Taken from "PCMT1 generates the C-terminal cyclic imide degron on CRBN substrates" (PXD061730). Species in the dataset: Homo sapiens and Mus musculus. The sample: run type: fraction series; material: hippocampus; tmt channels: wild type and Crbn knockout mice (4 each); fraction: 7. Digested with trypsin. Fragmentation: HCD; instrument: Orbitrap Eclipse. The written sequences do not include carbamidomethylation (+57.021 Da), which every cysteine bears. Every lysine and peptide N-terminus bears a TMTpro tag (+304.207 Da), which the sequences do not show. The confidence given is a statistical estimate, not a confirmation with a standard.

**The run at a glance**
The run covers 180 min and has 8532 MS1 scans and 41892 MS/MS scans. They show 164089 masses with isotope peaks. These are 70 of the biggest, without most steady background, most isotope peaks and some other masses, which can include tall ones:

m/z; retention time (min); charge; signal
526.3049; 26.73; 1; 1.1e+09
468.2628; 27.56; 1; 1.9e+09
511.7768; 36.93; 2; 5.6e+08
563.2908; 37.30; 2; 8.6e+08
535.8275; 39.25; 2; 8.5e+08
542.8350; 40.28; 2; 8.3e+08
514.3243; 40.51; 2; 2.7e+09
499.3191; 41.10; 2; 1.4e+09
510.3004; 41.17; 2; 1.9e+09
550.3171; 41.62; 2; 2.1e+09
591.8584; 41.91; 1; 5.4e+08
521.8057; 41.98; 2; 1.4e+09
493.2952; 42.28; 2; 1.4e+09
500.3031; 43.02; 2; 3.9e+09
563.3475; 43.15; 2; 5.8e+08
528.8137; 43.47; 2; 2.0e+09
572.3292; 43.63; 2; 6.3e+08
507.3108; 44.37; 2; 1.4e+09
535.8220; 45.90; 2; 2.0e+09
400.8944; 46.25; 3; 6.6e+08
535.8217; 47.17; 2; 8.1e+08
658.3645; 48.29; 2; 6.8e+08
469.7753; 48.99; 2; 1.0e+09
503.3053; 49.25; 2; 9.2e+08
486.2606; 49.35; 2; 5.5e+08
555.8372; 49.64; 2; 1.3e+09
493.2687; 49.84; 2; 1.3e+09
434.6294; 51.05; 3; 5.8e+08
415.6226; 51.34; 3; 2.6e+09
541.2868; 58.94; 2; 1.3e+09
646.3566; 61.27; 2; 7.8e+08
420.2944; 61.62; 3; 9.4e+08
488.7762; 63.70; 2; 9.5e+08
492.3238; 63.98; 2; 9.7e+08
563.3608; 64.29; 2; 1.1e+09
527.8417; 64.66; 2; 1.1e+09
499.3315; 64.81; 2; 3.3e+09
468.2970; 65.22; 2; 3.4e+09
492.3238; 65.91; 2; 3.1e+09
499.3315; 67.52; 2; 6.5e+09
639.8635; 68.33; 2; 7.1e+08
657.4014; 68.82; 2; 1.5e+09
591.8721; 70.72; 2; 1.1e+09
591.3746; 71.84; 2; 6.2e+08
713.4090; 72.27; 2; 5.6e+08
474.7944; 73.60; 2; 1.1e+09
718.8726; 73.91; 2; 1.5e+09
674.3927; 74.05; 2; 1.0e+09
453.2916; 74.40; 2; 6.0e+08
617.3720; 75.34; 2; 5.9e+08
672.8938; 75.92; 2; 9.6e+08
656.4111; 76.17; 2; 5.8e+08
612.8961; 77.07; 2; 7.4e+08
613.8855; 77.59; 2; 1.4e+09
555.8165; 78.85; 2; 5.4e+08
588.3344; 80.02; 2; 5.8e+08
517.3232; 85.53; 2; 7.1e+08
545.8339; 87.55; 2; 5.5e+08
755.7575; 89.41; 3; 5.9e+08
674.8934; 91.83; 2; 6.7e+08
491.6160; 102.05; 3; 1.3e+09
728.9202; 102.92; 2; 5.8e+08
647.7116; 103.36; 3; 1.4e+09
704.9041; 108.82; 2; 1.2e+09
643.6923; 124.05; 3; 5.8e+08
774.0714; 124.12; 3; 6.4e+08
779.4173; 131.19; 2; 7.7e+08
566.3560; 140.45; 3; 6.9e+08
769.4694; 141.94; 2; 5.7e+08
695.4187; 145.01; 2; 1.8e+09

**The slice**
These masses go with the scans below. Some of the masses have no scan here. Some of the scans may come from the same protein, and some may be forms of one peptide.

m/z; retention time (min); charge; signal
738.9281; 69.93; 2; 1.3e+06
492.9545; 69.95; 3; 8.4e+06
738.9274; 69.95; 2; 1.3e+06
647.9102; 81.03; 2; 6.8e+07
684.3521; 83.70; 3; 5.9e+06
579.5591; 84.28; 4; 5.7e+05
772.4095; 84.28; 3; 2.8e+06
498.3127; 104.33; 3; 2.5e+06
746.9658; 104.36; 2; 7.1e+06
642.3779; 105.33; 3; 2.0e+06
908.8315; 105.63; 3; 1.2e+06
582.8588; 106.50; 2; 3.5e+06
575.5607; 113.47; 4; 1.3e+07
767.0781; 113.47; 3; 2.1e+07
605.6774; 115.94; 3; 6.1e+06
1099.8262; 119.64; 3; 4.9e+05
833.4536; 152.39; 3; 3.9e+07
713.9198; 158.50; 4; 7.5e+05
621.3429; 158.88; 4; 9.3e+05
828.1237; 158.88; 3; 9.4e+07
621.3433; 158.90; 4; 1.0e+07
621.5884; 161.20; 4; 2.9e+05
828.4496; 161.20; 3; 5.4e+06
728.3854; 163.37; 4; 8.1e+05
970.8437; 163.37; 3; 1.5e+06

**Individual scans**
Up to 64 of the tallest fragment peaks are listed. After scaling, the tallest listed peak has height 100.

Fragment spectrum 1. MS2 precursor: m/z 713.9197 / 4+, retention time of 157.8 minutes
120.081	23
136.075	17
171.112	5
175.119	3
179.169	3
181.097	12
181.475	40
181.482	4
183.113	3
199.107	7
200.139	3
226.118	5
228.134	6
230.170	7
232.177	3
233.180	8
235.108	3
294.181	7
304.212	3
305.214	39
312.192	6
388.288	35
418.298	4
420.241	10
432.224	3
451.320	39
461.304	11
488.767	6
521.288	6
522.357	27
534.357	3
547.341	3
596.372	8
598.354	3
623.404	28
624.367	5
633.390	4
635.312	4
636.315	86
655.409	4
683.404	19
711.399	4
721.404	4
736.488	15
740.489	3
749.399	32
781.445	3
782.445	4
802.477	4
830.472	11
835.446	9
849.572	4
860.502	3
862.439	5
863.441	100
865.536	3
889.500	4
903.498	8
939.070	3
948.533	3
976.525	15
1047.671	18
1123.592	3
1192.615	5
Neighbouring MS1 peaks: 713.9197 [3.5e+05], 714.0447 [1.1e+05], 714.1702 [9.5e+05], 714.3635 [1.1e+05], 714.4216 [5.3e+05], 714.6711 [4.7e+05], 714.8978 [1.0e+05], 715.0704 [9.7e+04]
Identified fragments: Imm-F at 120.081; Imm-Y at 136.075; internal-PT-CO at 171.112; internal-PT-H2O at 181.097; internal-PT at 199.107; internal-IN-CO at 200.139; internal-IN at 228.134; internal-FS at 235.108; internal-PTL-H2O at 294.181; cleaved tag at 305.214; internal-PTL at 312.192; b1 at 420.241; y1 at 451.320; b2 at 521.288; y2 at 522.357; internal-YK at 596.372; y3 at 623.404; b3 at 636.315; internal-SYK at 683.404; a4 at 721.404; y4 at 736.488; y8²⁺ at 740.489; b4 at 749.399; internal-FSYK at 830.472; a5 at 835.446; y5 at 849.572; b5 at 863.441; y10²⁺ at 865.536; b10²⁺ at 903.498; y11²⁺ at 939.070; a6 at 948.533; b6 at 976.525; y7 at 1047.671; b7 at 1123.592; b8-H2O at 1192.615
Proposed sequence: DTDINIFSYKPTLLTAK 99%
Protein: Cap-specific mRNA (nucleoside-2'-O-)-methyltransferase 1 (Cmtr1, Q9DBC3)

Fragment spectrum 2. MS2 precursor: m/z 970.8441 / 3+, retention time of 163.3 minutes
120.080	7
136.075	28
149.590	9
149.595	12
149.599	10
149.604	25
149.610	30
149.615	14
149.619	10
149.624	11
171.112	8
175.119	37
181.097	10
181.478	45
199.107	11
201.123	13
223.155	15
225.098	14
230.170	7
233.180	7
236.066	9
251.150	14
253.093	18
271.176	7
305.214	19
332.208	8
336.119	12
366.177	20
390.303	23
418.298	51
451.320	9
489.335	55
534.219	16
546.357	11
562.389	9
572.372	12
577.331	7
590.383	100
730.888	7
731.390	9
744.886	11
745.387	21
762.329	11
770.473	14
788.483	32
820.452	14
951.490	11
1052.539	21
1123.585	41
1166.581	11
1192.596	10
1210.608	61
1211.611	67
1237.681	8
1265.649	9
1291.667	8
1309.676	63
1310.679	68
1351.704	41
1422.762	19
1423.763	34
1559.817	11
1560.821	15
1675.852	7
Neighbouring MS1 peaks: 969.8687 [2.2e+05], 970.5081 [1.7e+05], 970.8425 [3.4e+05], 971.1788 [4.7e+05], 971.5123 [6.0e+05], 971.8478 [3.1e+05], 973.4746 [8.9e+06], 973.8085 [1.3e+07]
Identified fragments: Imm-Y at 136.075; internal-TP-CO at 171.112; y1 at 175.119; internal-TP-H2O at 181.097; internal-TP at 199.107; internal-VT at 201.123; internal-HL-CO at 223.155; internal-N(deam)H-CO at 225.098; internal-HL at 251.150; internal-N(deam)H at 253.093; y2-NH3 at 271.176; cleaved tag at 305.214; internal-YGD at 336.119; internal-LN(deam)H at 366.177; a1 at 390.303; b1 at 418.298; b2 at 489.335; internal-PTYGD at 534.219; a3 at 562.389; b3-H2O at 572.372; y5 at 577.331; b3 at 590.383; b11²⁺ at 744.886; b5-H2O at 770.473; b5 at 788.483; y8 at 820.452; y9 at 951.490; y10 at 1052.539; b8 at 1123.585; y12-H2O at 1192.596; y12 at 1210.608; y12 isotope at 1211.611; y13-H2O at 1291.667; y13 at 1309.676; y13 isotope at 1310.679; b10 at 1351.704; y14 at 1422.762; y15 at 1559.817; y15 isotope at 1560.821
Proposed sequence: LATPTYGDLN(deam)HLVSATMSGVTTSLR 90%
Protein: Tubulin beta-3 chain (Tubb3, Q9ERD7)

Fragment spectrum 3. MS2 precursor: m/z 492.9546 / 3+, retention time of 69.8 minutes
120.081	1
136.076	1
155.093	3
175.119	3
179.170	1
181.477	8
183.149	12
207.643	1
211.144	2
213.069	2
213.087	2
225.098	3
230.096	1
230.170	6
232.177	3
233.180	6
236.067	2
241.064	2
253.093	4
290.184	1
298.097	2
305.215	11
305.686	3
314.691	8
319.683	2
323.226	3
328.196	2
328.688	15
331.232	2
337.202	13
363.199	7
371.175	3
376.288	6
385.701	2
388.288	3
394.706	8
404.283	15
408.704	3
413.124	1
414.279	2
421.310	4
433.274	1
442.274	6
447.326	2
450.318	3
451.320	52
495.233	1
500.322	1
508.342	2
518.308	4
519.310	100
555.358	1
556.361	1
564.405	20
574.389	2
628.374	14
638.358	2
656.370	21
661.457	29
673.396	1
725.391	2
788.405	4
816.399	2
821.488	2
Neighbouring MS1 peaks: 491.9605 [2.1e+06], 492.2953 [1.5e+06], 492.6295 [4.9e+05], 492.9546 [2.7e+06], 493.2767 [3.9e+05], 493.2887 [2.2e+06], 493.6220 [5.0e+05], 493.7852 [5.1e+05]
Identified fragments: internal-PI-CO at 183.149; internal-PI at 211.144; internal-DH-CO at 225.098; internal-DH at 253.093; internal-HC at 298.097; cleaved tag at 305.215; b3-H2O²⁺ at 319.683; b3²⁺ at 328.688; y3²⁺ at 331.232; internal-CPI at 371.175; a1 at 376.288; b1 at 404.283; b4²⁺ at 408.704; internal-DHC at 413.124; y1 at 451.320; b2 at 519.310; y2 at 564.405; a3 at 628.374; b3-H2O at 638.358; b3 at 656.370; y3 at 661.457; a4 at 788.405; b4 at 816.399; y4 at 821.488
Proposed sequence: VDHCPIK 99%
Protein: Peptidyl-prolyl cis-trans isomerase FKBP2 (Fkbp2, P45878)

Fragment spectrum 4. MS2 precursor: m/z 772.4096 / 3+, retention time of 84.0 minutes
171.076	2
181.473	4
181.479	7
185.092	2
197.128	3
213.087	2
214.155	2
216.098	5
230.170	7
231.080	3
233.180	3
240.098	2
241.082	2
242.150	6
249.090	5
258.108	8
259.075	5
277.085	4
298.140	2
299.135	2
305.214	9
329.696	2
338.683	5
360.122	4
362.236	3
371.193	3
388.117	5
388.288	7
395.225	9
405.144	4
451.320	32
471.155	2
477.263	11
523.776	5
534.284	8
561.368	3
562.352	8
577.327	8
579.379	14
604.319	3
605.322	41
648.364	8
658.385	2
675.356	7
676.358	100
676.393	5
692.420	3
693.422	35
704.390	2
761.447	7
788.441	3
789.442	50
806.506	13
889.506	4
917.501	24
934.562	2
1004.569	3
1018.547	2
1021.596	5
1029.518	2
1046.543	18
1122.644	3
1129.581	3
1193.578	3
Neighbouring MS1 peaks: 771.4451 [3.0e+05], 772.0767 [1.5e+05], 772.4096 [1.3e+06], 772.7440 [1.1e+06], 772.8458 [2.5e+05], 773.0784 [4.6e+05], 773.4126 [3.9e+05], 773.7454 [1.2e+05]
Identified fragments: internal-LQ-CO at 214.155; internal-SQ at 216.098; internal-M(ox)T-H2O at 231.080; internal-QE-H2O at 240.098; internal-LQ at 242.150; internal-M(ox)T at 249.090; internal-QE at 258.108; internal-EM(ox)-H2O at 259.075; internal-EM(ox) at 277.085; cleaved tag at 305.214; b1 at 362.236; internal-LQE at 371.193; internal-QEM(ox) at 405.144; y1 at 451.320; b2 at 477.263; b3 at 534.284; y2-H2O at 561.368; y2-NH3 at 562.352; a4 at 577.327; y2 at 579.379; b4 at 605.322; a5 at 648.364; b5 at 676.358; y3-NH3 at 676.393; y3 at 693.422; a6 at 761.447; b6 at 789.442; y4 at 806.506; a7 at 889.506; b7 at 917.501; y5 at 934.562; y6-NH3 at 1004.569; a8 at 1018.547; y6 at 1021.596; b8-NH3 at 1029.518; b8 at 1046.543; y7 at 1122.644; b9-CH4SO at 1129.581; b9 at 1193.578
Proposed sequence: GDGAALQEM(ox)TSQINQK 99%
Protein: Pre-rRNA-processing protein TSR2 homolog (Tsr2, Q8C8T8)

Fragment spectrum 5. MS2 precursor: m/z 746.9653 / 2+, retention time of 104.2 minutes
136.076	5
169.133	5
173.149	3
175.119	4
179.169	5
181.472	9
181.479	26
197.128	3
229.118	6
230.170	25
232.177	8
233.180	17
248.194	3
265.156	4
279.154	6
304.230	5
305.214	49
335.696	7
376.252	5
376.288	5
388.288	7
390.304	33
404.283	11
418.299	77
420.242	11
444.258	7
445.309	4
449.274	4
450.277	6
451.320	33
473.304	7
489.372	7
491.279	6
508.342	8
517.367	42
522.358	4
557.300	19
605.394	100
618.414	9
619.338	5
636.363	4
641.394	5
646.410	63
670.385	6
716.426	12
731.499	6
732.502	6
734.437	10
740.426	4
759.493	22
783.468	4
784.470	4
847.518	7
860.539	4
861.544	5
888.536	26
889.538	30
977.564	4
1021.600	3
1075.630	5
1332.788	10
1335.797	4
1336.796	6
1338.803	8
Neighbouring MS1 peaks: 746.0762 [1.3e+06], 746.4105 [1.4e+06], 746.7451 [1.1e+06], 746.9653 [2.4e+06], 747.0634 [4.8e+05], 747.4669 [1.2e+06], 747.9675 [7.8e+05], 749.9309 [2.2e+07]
Identified fragments: internal-VE at 229.118; cleaved tag at 305.214; a1 at 390.304; b1 at 418.299; y1 at 451.320; a2 at 489.372; y2 at 508.342; b2 at 517.367; y3 at 605.394; a3 at 618.414; b3 at 646.410; y4-H2O at 716.426; a4 at 731.499; y4 at 734.437; b4 at 759.493; y5 at 847.518; a5 at 860.539; b5 at 888.536; b5 isotope at 889.538; y7 at 1075.630
Proposed sequence: LVEIEPGK 99%
Protein: Ras-related protein Rab-39B (Rab39b, Q8BHC1)

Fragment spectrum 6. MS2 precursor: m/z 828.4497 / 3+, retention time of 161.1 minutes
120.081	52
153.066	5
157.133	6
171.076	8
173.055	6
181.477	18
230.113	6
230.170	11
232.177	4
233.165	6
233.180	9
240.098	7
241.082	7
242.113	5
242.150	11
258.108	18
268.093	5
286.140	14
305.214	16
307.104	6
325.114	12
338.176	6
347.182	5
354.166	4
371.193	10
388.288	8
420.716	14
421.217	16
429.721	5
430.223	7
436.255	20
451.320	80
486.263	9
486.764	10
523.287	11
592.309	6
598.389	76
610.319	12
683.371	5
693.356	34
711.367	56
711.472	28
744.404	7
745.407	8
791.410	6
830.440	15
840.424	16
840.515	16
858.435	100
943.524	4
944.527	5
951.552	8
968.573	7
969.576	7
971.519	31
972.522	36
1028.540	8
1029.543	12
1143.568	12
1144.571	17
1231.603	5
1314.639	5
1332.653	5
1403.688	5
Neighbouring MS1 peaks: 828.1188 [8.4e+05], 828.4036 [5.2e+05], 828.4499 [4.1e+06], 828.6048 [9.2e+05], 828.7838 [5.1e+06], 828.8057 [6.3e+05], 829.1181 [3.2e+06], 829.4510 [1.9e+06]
Identified fragments: Imm-F at 120.081; internal-GN(deam) at 173.055; internal-QE-CO at 230.113; internal-QE-H2O at 240.098; internal-IQ at 242.150; internal-QE at 258.108; internal-IGN(deam) at 286.140; cleaved tag at 305.214; internal-IQE at 371.193; b1 at 436.255; y1 at 451.320; b2 at 523.287; b3-H2O at 592.309; y2 at 598.389; b3 at 610.319; a4 at 683.371; b4-H2O at 693.356; b4 at 711.367; y3 at 711.472; a5 at 830.440; b5-H2O at 840.424; y4 at 840.515; b5 at 858.435; a6 at 943.524; a6 isotope at 944.527; y5-NH3 at 951.552; y5 at 968.573; y5 isotope at 969.576; b6 at 971.519; y15-NH3²⁺ at 972.522; b7 at 1028.540; b8 at 1143.568
Proposed sequence: MSSTFIGN(deam)STAIQELFK 98%
Protein: Tubulin beta-3 chain (Tubb3, Q9ERD7)

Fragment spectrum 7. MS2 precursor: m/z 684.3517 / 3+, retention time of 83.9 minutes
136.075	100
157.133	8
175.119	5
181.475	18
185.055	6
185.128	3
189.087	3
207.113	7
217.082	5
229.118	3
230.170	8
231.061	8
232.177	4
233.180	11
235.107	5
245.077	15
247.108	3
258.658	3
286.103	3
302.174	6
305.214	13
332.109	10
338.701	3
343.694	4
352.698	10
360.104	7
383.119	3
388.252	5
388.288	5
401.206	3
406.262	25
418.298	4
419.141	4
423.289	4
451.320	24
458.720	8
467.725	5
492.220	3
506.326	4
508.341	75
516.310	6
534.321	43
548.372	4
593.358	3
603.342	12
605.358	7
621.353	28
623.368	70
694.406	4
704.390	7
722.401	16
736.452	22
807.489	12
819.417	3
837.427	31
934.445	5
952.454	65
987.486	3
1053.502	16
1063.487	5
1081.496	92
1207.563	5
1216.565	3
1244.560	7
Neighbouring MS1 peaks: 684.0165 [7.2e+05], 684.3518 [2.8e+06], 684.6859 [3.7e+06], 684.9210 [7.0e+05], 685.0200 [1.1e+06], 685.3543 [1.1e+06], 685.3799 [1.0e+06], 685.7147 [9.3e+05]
Identified fragments: Imm-Y at 136.075; internal-AL-CO at 157.133; internal-AL at 185.128; internal-ST at 189.087; internal-YA-CO at 207.113; internal-TD at 217.082; internal-LD at 229.118; internal-DD at 231.061; internal-YA at 235.107; internal-DE at 245.077; cleaved tag at 305.214; internal-TDD at 332.109; internal-DDE at 360.104; b1 at 406.262; internal-STDD at 419.141; y1 at 451.320; a2 at 506.326; y2 at 508.341; b2-H2O at 516.310; b2 at 534.321; a3 at 593.358; b3-H2O at 603.342; y3-H2O at 605.358; b3 at 621.353; y3 at 623.368; a4 at 694.406; b4-H2O at 704.390; b4 at 722.401; y4 at 736.452; y5 at 807.489; b5-H2O at 819.417; b5 at 837.427; b6-H2O at 934.445; b6 at 952.454; a7 at 1053.502; b7-H2O at 1063.487; b7 at 1081.496; a8 at 1216.565; b8 at 1244.560
Proposed sequence: TQSTDDEYALDGK 99%
Protein: Rho GTPase-activating protein 5 (Arhgap5, P97393)

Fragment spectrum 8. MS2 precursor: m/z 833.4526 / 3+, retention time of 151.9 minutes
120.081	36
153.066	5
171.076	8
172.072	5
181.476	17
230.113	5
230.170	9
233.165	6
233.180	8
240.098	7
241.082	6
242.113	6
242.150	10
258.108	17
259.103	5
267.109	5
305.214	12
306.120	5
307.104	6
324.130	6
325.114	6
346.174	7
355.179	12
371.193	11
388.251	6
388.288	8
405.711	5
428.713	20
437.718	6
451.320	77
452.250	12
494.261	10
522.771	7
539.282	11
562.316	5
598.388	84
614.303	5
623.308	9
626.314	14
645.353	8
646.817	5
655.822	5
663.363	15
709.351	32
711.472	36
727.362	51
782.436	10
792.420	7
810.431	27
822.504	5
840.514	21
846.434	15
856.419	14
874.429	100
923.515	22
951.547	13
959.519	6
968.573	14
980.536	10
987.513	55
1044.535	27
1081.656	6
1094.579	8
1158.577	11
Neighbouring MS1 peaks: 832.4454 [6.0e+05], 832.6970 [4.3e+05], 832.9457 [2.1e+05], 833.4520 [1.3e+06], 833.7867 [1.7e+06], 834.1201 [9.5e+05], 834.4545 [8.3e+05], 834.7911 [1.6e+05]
Compared with scan 6, the neutral mass is about 15.01 Da heavier. Recurring here: that scan's y1, y2, y3, y4 and y5. Moved by the same mass: that scan's b8 to 1158.577.
Identified fragments: Imm-F at 120.081; internal-GN at 172.072; internal-QE-CO at 230.113; internal-QE-H2O at 240.098; internal-IQ at 242.150; internal-QE at 258.108; internal-GNS at 259.103; cleaved tag at 305.214; internal-IQE at 371.193; y1 at 451.320; b1 at 452.250; b2 at 539.282; b3-CH4SO at 562.316; y2 at 598.388; b3 at 626.314; b4-CH4SO at 663.363; b4-H2O at 709.351; y3 at 711.472; b4 at 727.362; b5-CH4SO at 810.431; y4-H2O at 822.504; y4 at 840.514; a5 at 846.434; b5-H2O at 856.419; b5 at 874.429; b6-CH4SO at 923.515; y5-NH3 at 951.547; a6 at 959.519; y5 at 968.573; y15²⁺ at 980.536; b6 at 987.513; b7 at 1044.535; y6 at 1081.656; b8-CH4SO at 1094.579; b8 at 1158.577
Proposed sequence: M(ox)SSTFIGNSTAIQELFK 99%
Protein: Tubulin beta-3 chain (Tubb3, Q9ERD7)

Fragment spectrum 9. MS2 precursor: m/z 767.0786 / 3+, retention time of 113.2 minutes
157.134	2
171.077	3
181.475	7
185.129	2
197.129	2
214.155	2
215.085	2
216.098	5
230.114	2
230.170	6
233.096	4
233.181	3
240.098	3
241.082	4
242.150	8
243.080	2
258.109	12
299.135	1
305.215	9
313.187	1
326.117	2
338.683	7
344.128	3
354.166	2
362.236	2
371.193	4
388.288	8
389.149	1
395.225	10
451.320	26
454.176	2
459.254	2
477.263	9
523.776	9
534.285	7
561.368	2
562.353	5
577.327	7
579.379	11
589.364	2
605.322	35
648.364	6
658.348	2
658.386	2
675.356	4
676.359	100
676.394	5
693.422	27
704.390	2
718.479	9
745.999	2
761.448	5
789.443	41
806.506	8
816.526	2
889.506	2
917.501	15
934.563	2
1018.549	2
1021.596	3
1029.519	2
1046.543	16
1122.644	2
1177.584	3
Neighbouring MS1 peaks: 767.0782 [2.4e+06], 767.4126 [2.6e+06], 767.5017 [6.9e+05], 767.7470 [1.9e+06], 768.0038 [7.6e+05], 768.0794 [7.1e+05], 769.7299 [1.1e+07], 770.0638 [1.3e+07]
Compared with scan 4, this peptide measures about 15.99 Da lighter. Recurring here: scan 4's b8, y1, y2, y3, y4, y5, y6 and y7. Shifted by that mass: that scan's b9 to 1177.584.
Identified fragments: internal-AL-CO at 157.134; internal-AL at 185.129; internal-LQ-CO at 214.155; internal-MT-H2O at 215.085; internal-SQ at 216.098; internal-QE-CO at 230.114; internal-MT at 233.096; internal-QE-H2O at 240.098; internal-LQ at 242.150; internal-QE at 258.109; cleaved tag at 305.215; internal-ALQ at 313.187; b1 at 362.236; internal-LQE at 371.193; internal-QEM at 389.149; y1 at 451.320; b2-H2O at 459.254; b2 at 477.263; b3 at 534.285; y2-H2O at 561.368; y2-NH3 at 562.353; a4 at 577.327; y2 at 579.379; b4 at 605.322; a5 at 648.364; b5-H2O at 658.348; b5 at 676.359; y3-NH3 at 676.394; y3 at 693.422; a6 at 761.448; b6 at 789.443; y4 at 806.506; a7 at 889.506; b7 at 917.501; y5 at 934.563; a8 at 1018.549; y6 at 1021.596; b8-NH3 at 1029.519; b8 at 1046.543; y7 at 1122.644; b9 at 1177.584
Proposed sequence: GDGAALQEMTSQINQK 99%
Protein: Pre-rRNA-processing protein TSR2 homolog (Tsr2, Q8C8T8)

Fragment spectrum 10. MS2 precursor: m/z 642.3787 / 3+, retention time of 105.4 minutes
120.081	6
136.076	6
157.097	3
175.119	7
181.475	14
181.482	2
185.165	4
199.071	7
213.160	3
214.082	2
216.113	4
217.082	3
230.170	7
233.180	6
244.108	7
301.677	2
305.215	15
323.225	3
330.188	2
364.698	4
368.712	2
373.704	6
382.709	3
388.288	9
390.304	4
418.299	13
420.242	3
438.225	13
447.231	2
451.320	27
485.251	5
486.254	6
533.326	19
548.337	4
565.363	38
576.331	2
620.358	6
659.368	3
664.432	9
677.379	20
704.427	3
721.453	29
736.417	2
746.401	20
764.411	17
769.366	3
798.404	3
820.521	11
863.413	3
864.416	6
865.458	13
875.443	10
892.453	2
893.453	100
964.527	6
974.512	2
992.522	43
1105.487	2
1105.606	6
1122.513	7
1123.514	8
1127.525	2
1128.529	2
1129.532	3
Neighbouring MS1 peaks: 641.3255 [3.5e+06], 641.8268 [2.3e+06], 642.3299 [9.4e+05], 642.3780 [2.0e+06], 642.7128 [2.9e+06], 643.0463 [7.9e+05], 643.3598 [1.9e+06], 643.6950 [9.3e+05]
Identified fragments: internal-VG at 157.097; internal-VI-CO at 185.165; internal-SE-H2O at 199.071; internal-VI at 213.160; internal-SE at 217.082; cleaved tag at 305.215; a1 at 390.304; b1 at 418.299; y1 at 451.320; b2 at 533.326; y2-NH3 at 548.337; y2 at 565.363; b3 at 620.358; b4-H2O at 659.368; y3 at 664.432; b4 at 677.379; y4-NH3 at 704.427; y4 at 721.453; a5 at 736.417; b5-H2O at 746.401; b5 at 764.411; y5 at 820.521; a6 at 865.458; b6-H2O at 875.443; b6 at 893.453; a7 at 964.527; b7-H2O at 974.512; b7 at 992.522; b8 at 1105.606
Proposed sequence: IDSGSEVIVGVNK 99%
Protein: Methylmalonyl-CoA mutase, mitochondrial (Mmut, P16332)

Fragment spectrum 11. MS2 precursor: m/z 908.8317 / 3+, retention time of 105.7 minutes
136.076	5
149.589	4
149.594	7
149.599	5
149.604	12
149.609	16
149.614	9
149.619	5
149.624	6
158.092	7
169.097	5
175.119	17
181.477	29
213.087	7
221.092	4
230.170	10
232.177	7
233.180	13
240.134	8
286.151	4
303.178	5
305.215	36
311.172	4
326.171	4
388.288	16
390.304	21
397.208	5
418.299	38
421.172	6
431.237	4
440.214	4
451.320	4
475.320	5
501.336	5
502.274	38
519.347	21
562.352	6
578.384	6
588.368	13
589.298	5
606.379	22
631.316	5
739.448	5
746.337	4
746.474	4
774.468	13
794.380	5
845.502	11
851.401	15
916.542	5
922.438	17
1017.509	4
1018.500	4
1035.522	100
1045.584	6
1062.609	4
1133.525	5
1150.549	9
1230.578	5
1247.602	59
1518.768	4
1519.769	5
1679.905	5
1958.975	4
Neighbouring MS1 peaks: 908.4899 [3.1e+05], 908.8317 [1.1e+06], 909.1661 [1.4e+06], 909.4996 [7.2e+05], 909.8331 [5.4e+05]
Identified fragments: Imm-Y at 136.076; y1-NH3 at 158.092; internal-PA at 169.097; y1 at 175.119; internal-PD at 213.087; internal-GY at 221.092; internal-PAA at 240.134; y3-NH3 at 286.151; y3 at 303.178; cleaved tag at 305.215; internal-PAAA at 311.172; internal-PDL at 326.171; a1 at 390.304; internal-PDLA at 397.208; b1 at 418.299; internal-AGYE at 421.172; y4 at 431.237; internal-PAAAE at 440.214; b2-H2O at 501.336; y5 at 502.274; b2 at 519.347; internal-EK at 562.352; a3 at 578.384; b3-H2O at 588.368; b3 at 606.379; y6 at 631.316; b9²⁺ at 739.448; a5 at 746.474; b5 at 774.468; y7 at 794.380; b6 at 845.502; y8 at 851.401; b7 at 916.542; y9 at 922.438; y10-H2O at 1017.509; y10-NH3 at 1018.500; y10 at 1035.522; b8 at 1045.584; y11-NH3 at 1133.525; y11 at 1150.549; y12-NH3 at 1230.578; y12 at 1247.602; y13 at 1679.905
Proposed sequence: LTSPAAAEKPDLAGYEAQGAR 99%
Protein: G-protein-signaling modulator 1 (Gpsm1, Q6IR34)

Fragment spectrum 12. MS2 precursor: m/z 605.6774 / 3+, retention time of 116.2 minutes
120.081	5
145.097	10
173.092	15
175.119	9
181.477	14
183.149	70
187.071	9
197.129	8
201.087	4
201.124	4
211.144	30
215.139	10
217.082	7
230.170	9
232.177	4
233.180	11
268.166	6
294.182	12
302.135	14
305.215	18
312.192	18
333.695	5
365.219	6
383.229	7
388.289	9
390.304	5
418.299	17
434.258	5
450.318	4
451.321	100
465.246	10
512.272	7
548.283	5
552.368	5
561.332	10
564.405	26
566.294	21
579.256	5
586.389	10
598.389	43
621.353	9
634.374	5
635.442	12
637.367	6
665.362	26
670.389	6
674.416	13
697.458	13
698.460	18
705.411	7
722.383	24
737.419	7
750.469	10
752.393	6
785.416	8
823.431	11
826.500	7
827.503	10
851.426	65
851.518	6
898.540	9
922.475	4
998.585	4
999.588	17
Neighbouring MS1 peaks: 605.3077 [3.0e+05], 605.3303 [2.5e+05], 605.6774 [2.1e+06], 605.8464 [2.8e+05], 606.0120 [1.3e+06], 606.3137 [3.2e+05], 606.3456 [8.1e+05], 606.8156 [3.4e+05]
Identified fragments: cleaved tag at 305.215; y1 at 451.321; b1 at 465.246; b2-H2O at 548.283; y2 at 564.405; b2 at 566.294; y3 at 635.442; a3 at 637.367; b3 at 665.362; b4 at 722.383; y4 at 750.469; a5 at 823.431; b5 at 851.426; y5 at 851.518
Proposed sequence: CTVGEITDALK 99%
Protein: Methylmalonyl-CoA mutase, mitochondrial (Mmut, P16332)

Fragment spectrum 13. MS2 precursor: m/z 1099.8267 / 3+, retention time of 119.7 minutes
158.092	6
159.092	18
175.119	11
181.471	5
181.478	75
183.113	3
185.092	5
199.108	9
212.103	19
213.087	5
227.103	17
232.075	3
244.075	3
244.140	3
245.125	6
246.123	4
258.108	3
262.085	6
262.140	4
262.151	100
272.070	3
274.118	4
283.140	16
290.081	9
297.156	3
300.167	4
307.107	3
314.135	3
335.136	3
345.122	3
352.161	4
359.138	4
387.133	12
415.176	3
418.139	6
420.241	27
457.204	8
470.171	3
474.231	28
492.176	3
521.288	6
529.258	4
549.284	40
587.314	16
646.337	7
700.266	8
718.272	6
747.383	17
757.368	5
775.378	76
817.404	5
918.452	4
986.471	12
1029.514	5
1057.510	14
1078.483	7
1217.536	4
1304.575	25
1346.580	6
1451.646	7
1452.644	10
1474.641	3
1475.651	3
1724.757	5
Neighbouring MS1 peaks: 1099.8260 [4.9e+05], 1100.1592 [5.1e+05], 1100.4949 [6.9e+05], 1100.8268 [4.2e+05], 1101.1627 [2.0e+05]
Identified fragments: y1-NH3 at 158.092; Imm-W at 159.092; y1 at 175.119; internal-PD-CO at 185.092; internal-EP-CO at 199.108; internal-PN at 212.103; internal-PD at 213.087; internal-EP at 227.103; internal-AC at 232.075; internal-CT-H2O at 244.075; y2-H2O at 244.140; y2-NH3 at 245.125; internal-SW-CO at 246.123; internal-EQ at 258.108; internal-CT at 262.085; y2 at 262.151; internal-CE-H2O at 272.070; internal-SW at 274.118; internal-PNA at 283.140; internal-CE at 290.081; internal-PEC at 387.133; internal-CEQ at 418.139; b1 at 420.241; y4-NH3 at 457.204; y4 at 474.231; internal-ECTT at 492.176; a2 at 521.288; b2 at 549.284; y5 at 587.314; b3 at 646.337; internal-PNACEQ at 700.266; internal-PECTTE at 718.272; a4 at 747.383; b4-H2O at 757.368; b4 at 775.378; y7 at 817.404; y8 at 918.452; b6 at 986.471; a7 at 1029.514; b7 at 1057.510; y9 at 1078.483; b8 at 1217.536; y11 at 1304.575; b9 at 1346.580; y12 at 1451.646; y12 isotope at 1452.644; b10 at 1474.641; b10 isotope at 1475.651; y14 at 1724.757
Proposed sequence: DEPEPNACEQVSWFPECTTEIPDSR 99%
Protein: Cap-specific mRNA (nucleoside-2'-O-)-methyltransferase 1 (Cmtr1, Q9DBC3)

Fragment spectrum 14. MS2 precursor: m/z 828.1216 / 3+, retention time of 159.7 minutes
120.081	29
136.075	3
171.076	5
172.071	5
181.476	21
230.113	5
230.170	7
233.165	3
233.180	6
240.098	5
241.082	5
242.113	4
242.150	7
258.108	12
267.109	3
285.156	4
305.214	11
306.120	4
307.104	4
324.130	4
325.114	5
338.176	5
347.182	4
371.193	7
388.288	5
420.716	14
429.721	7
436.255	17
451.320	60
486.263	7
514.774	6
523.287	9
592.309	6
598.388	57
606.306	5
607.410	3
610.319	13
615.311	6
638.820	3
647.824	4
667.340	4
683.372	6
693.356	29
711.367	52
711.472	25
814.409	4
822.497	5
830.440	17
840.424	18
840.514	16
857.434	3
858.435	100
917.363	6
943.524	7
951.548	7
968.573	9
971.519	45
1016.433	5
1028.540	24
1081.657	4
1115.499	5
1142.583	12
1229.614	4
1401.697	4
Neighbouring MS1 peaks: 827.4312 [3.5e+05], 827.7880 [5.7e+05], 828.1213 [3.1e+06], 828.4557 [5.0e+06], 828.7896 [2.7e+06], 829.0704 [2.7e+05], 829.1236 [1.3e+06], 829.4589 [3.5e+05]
Relative to scan 6, this peptide measures about 0.98 Da lighter. The peaks in common include scan 6's b5, b6, b7, y1, y2, y3, y4 and y5. Shifted by that mass: scan 6's b8 to 1142.583.
Identified fragments: Imm-F at 120.081; internal-GN at 172.071; internal-QE-CO at 230.113; internal-QE-H2O at 240.098; internal-IQ at 242.150; internal-QE at 258.108; internal-IGN at 285.156; cleaved tag at 305.214; internal-IQE at 371.193; b1 at 436.255; y1 at 451.320; b2 at 523.287; b3-H2O at 592.309; y2 at 598.388; b3 at 610.319; a4 at 683.372; b4-H2O at 693.356; b4 at 711.367; y3 at 711.472; y4-H2O at 822.497; a5 at 830.440; b5-H2O at 840.424; y4 at 840.514; b5 at 858.435; a6 at 943.524; y5-NH3 at 951.548; y5 at 968.573; b6 at 971.519; b7 at 1028.540; y6 at 1081.657; b8 at 1142.583; b9 at 1229.614; b11 at 1401.697
Proposed sequence: MSSTFIGNSTAIQELFK 99%
Protein: Tubulin beta-3 chain (Tubb3, Q9ERD7)

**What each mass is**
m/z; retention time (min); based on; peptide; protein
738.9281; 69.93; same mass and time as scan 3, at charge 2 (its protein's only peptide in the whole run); VDHCPIK; Fkbp2 (rests on one peptide)
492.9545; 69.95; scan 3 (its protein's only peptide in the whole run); VDHCPIK; Fkbp2 (rests on one peptide)
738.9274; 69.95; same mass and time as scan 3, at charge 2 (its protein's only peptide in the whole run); VDHCPIK; Fkbp2 (rests on one peptide)
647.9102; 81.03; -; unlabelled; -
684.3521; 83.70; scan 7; TQSTDDEYALDGK; Arhgap5
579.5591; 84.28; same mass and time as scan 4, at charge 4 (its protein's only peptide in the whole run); GDGAALQEM(ox)TSQINQK; Tsr2 (rests on one peptide)
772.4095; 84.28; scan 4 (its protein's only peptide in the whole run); GDGAALQEM(ox)TSQINQK; Tsr2 (rests on one peptide)
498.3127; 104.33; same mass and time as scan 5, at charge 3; LVEIEPGK; Rab39b
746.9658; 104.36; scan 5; LVEIEPGK; Rab39b
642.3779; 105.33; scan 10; IDSGSEVIVGVNK; Mmut
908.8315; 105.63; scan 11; LTSPAAAEKPDLAGYEAQGAR; Gpsm1
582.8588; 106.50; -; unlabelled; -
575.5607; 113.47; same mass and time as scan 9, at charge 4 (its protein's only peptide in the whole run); GDGAALQEMTSQINQK; Tsr2 (rests on one peptide)
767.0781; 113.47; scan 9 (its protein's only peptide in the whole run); GDGAALQEMTSQINQK; Tsr2 (rests on one peptide)
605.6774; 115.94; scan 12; CTVGEITDALK; Mmut
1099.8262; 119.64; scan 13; DEPEPNACEQVSWFPECTTEIPDSR; Cmtr1
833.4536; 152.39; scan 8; M(ox)SSTFIGNSTAIQELFK; Tubb3
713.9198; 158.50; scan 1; DTDINIFSYKPTLLTAK; Cmtr1
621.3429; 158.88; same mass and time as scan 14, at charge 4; MSSTFIGNSTAIQELFK; Tubb3
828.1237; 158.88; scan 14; MSSTFIGNSTAIQELFK; Tubb3
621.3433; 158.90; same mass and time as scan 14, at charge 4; MSSTFIGNSTAIQELFK; Tubb3
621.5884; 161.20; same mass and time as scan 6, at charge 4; MSSTFIGN(deam)STAIQELFK; Tubb3
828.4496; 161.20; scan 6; MSSTFIGN(deam)STAIQELFK; Tubb3
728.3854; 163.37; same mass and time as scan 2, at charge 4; LATPTYGDLN(deam)HLVSATMSGVTTSLR; Tubb3
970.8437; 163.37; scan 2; LATPTYGDLN(deam)HLVSATMSGVTTSLR; Tubb3

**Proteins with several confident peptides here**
- Scans 1 and 13: 2 peptides of Cap-specific mRNA (nucleoside-2'-O-)-methyltransferase 1 (Cmtr1, Q9DBC3). These scans cover residues 144-168 and 563-579 of its 837 residues.
- Scans 2, 6, 8 and 14: 2 peptides of Tubulin beta-3 chain (Tubb3, Q9ERD7). These scans cover residues 217-241 and 363-379 of its 450 residues.
- Scans 10 and 12: 2 peptides of Methylmalonyl-CoA mutase, mitochondrial (Mmut, P16332). These scans cover residues 477-489 and 558-568 of its 748 residues.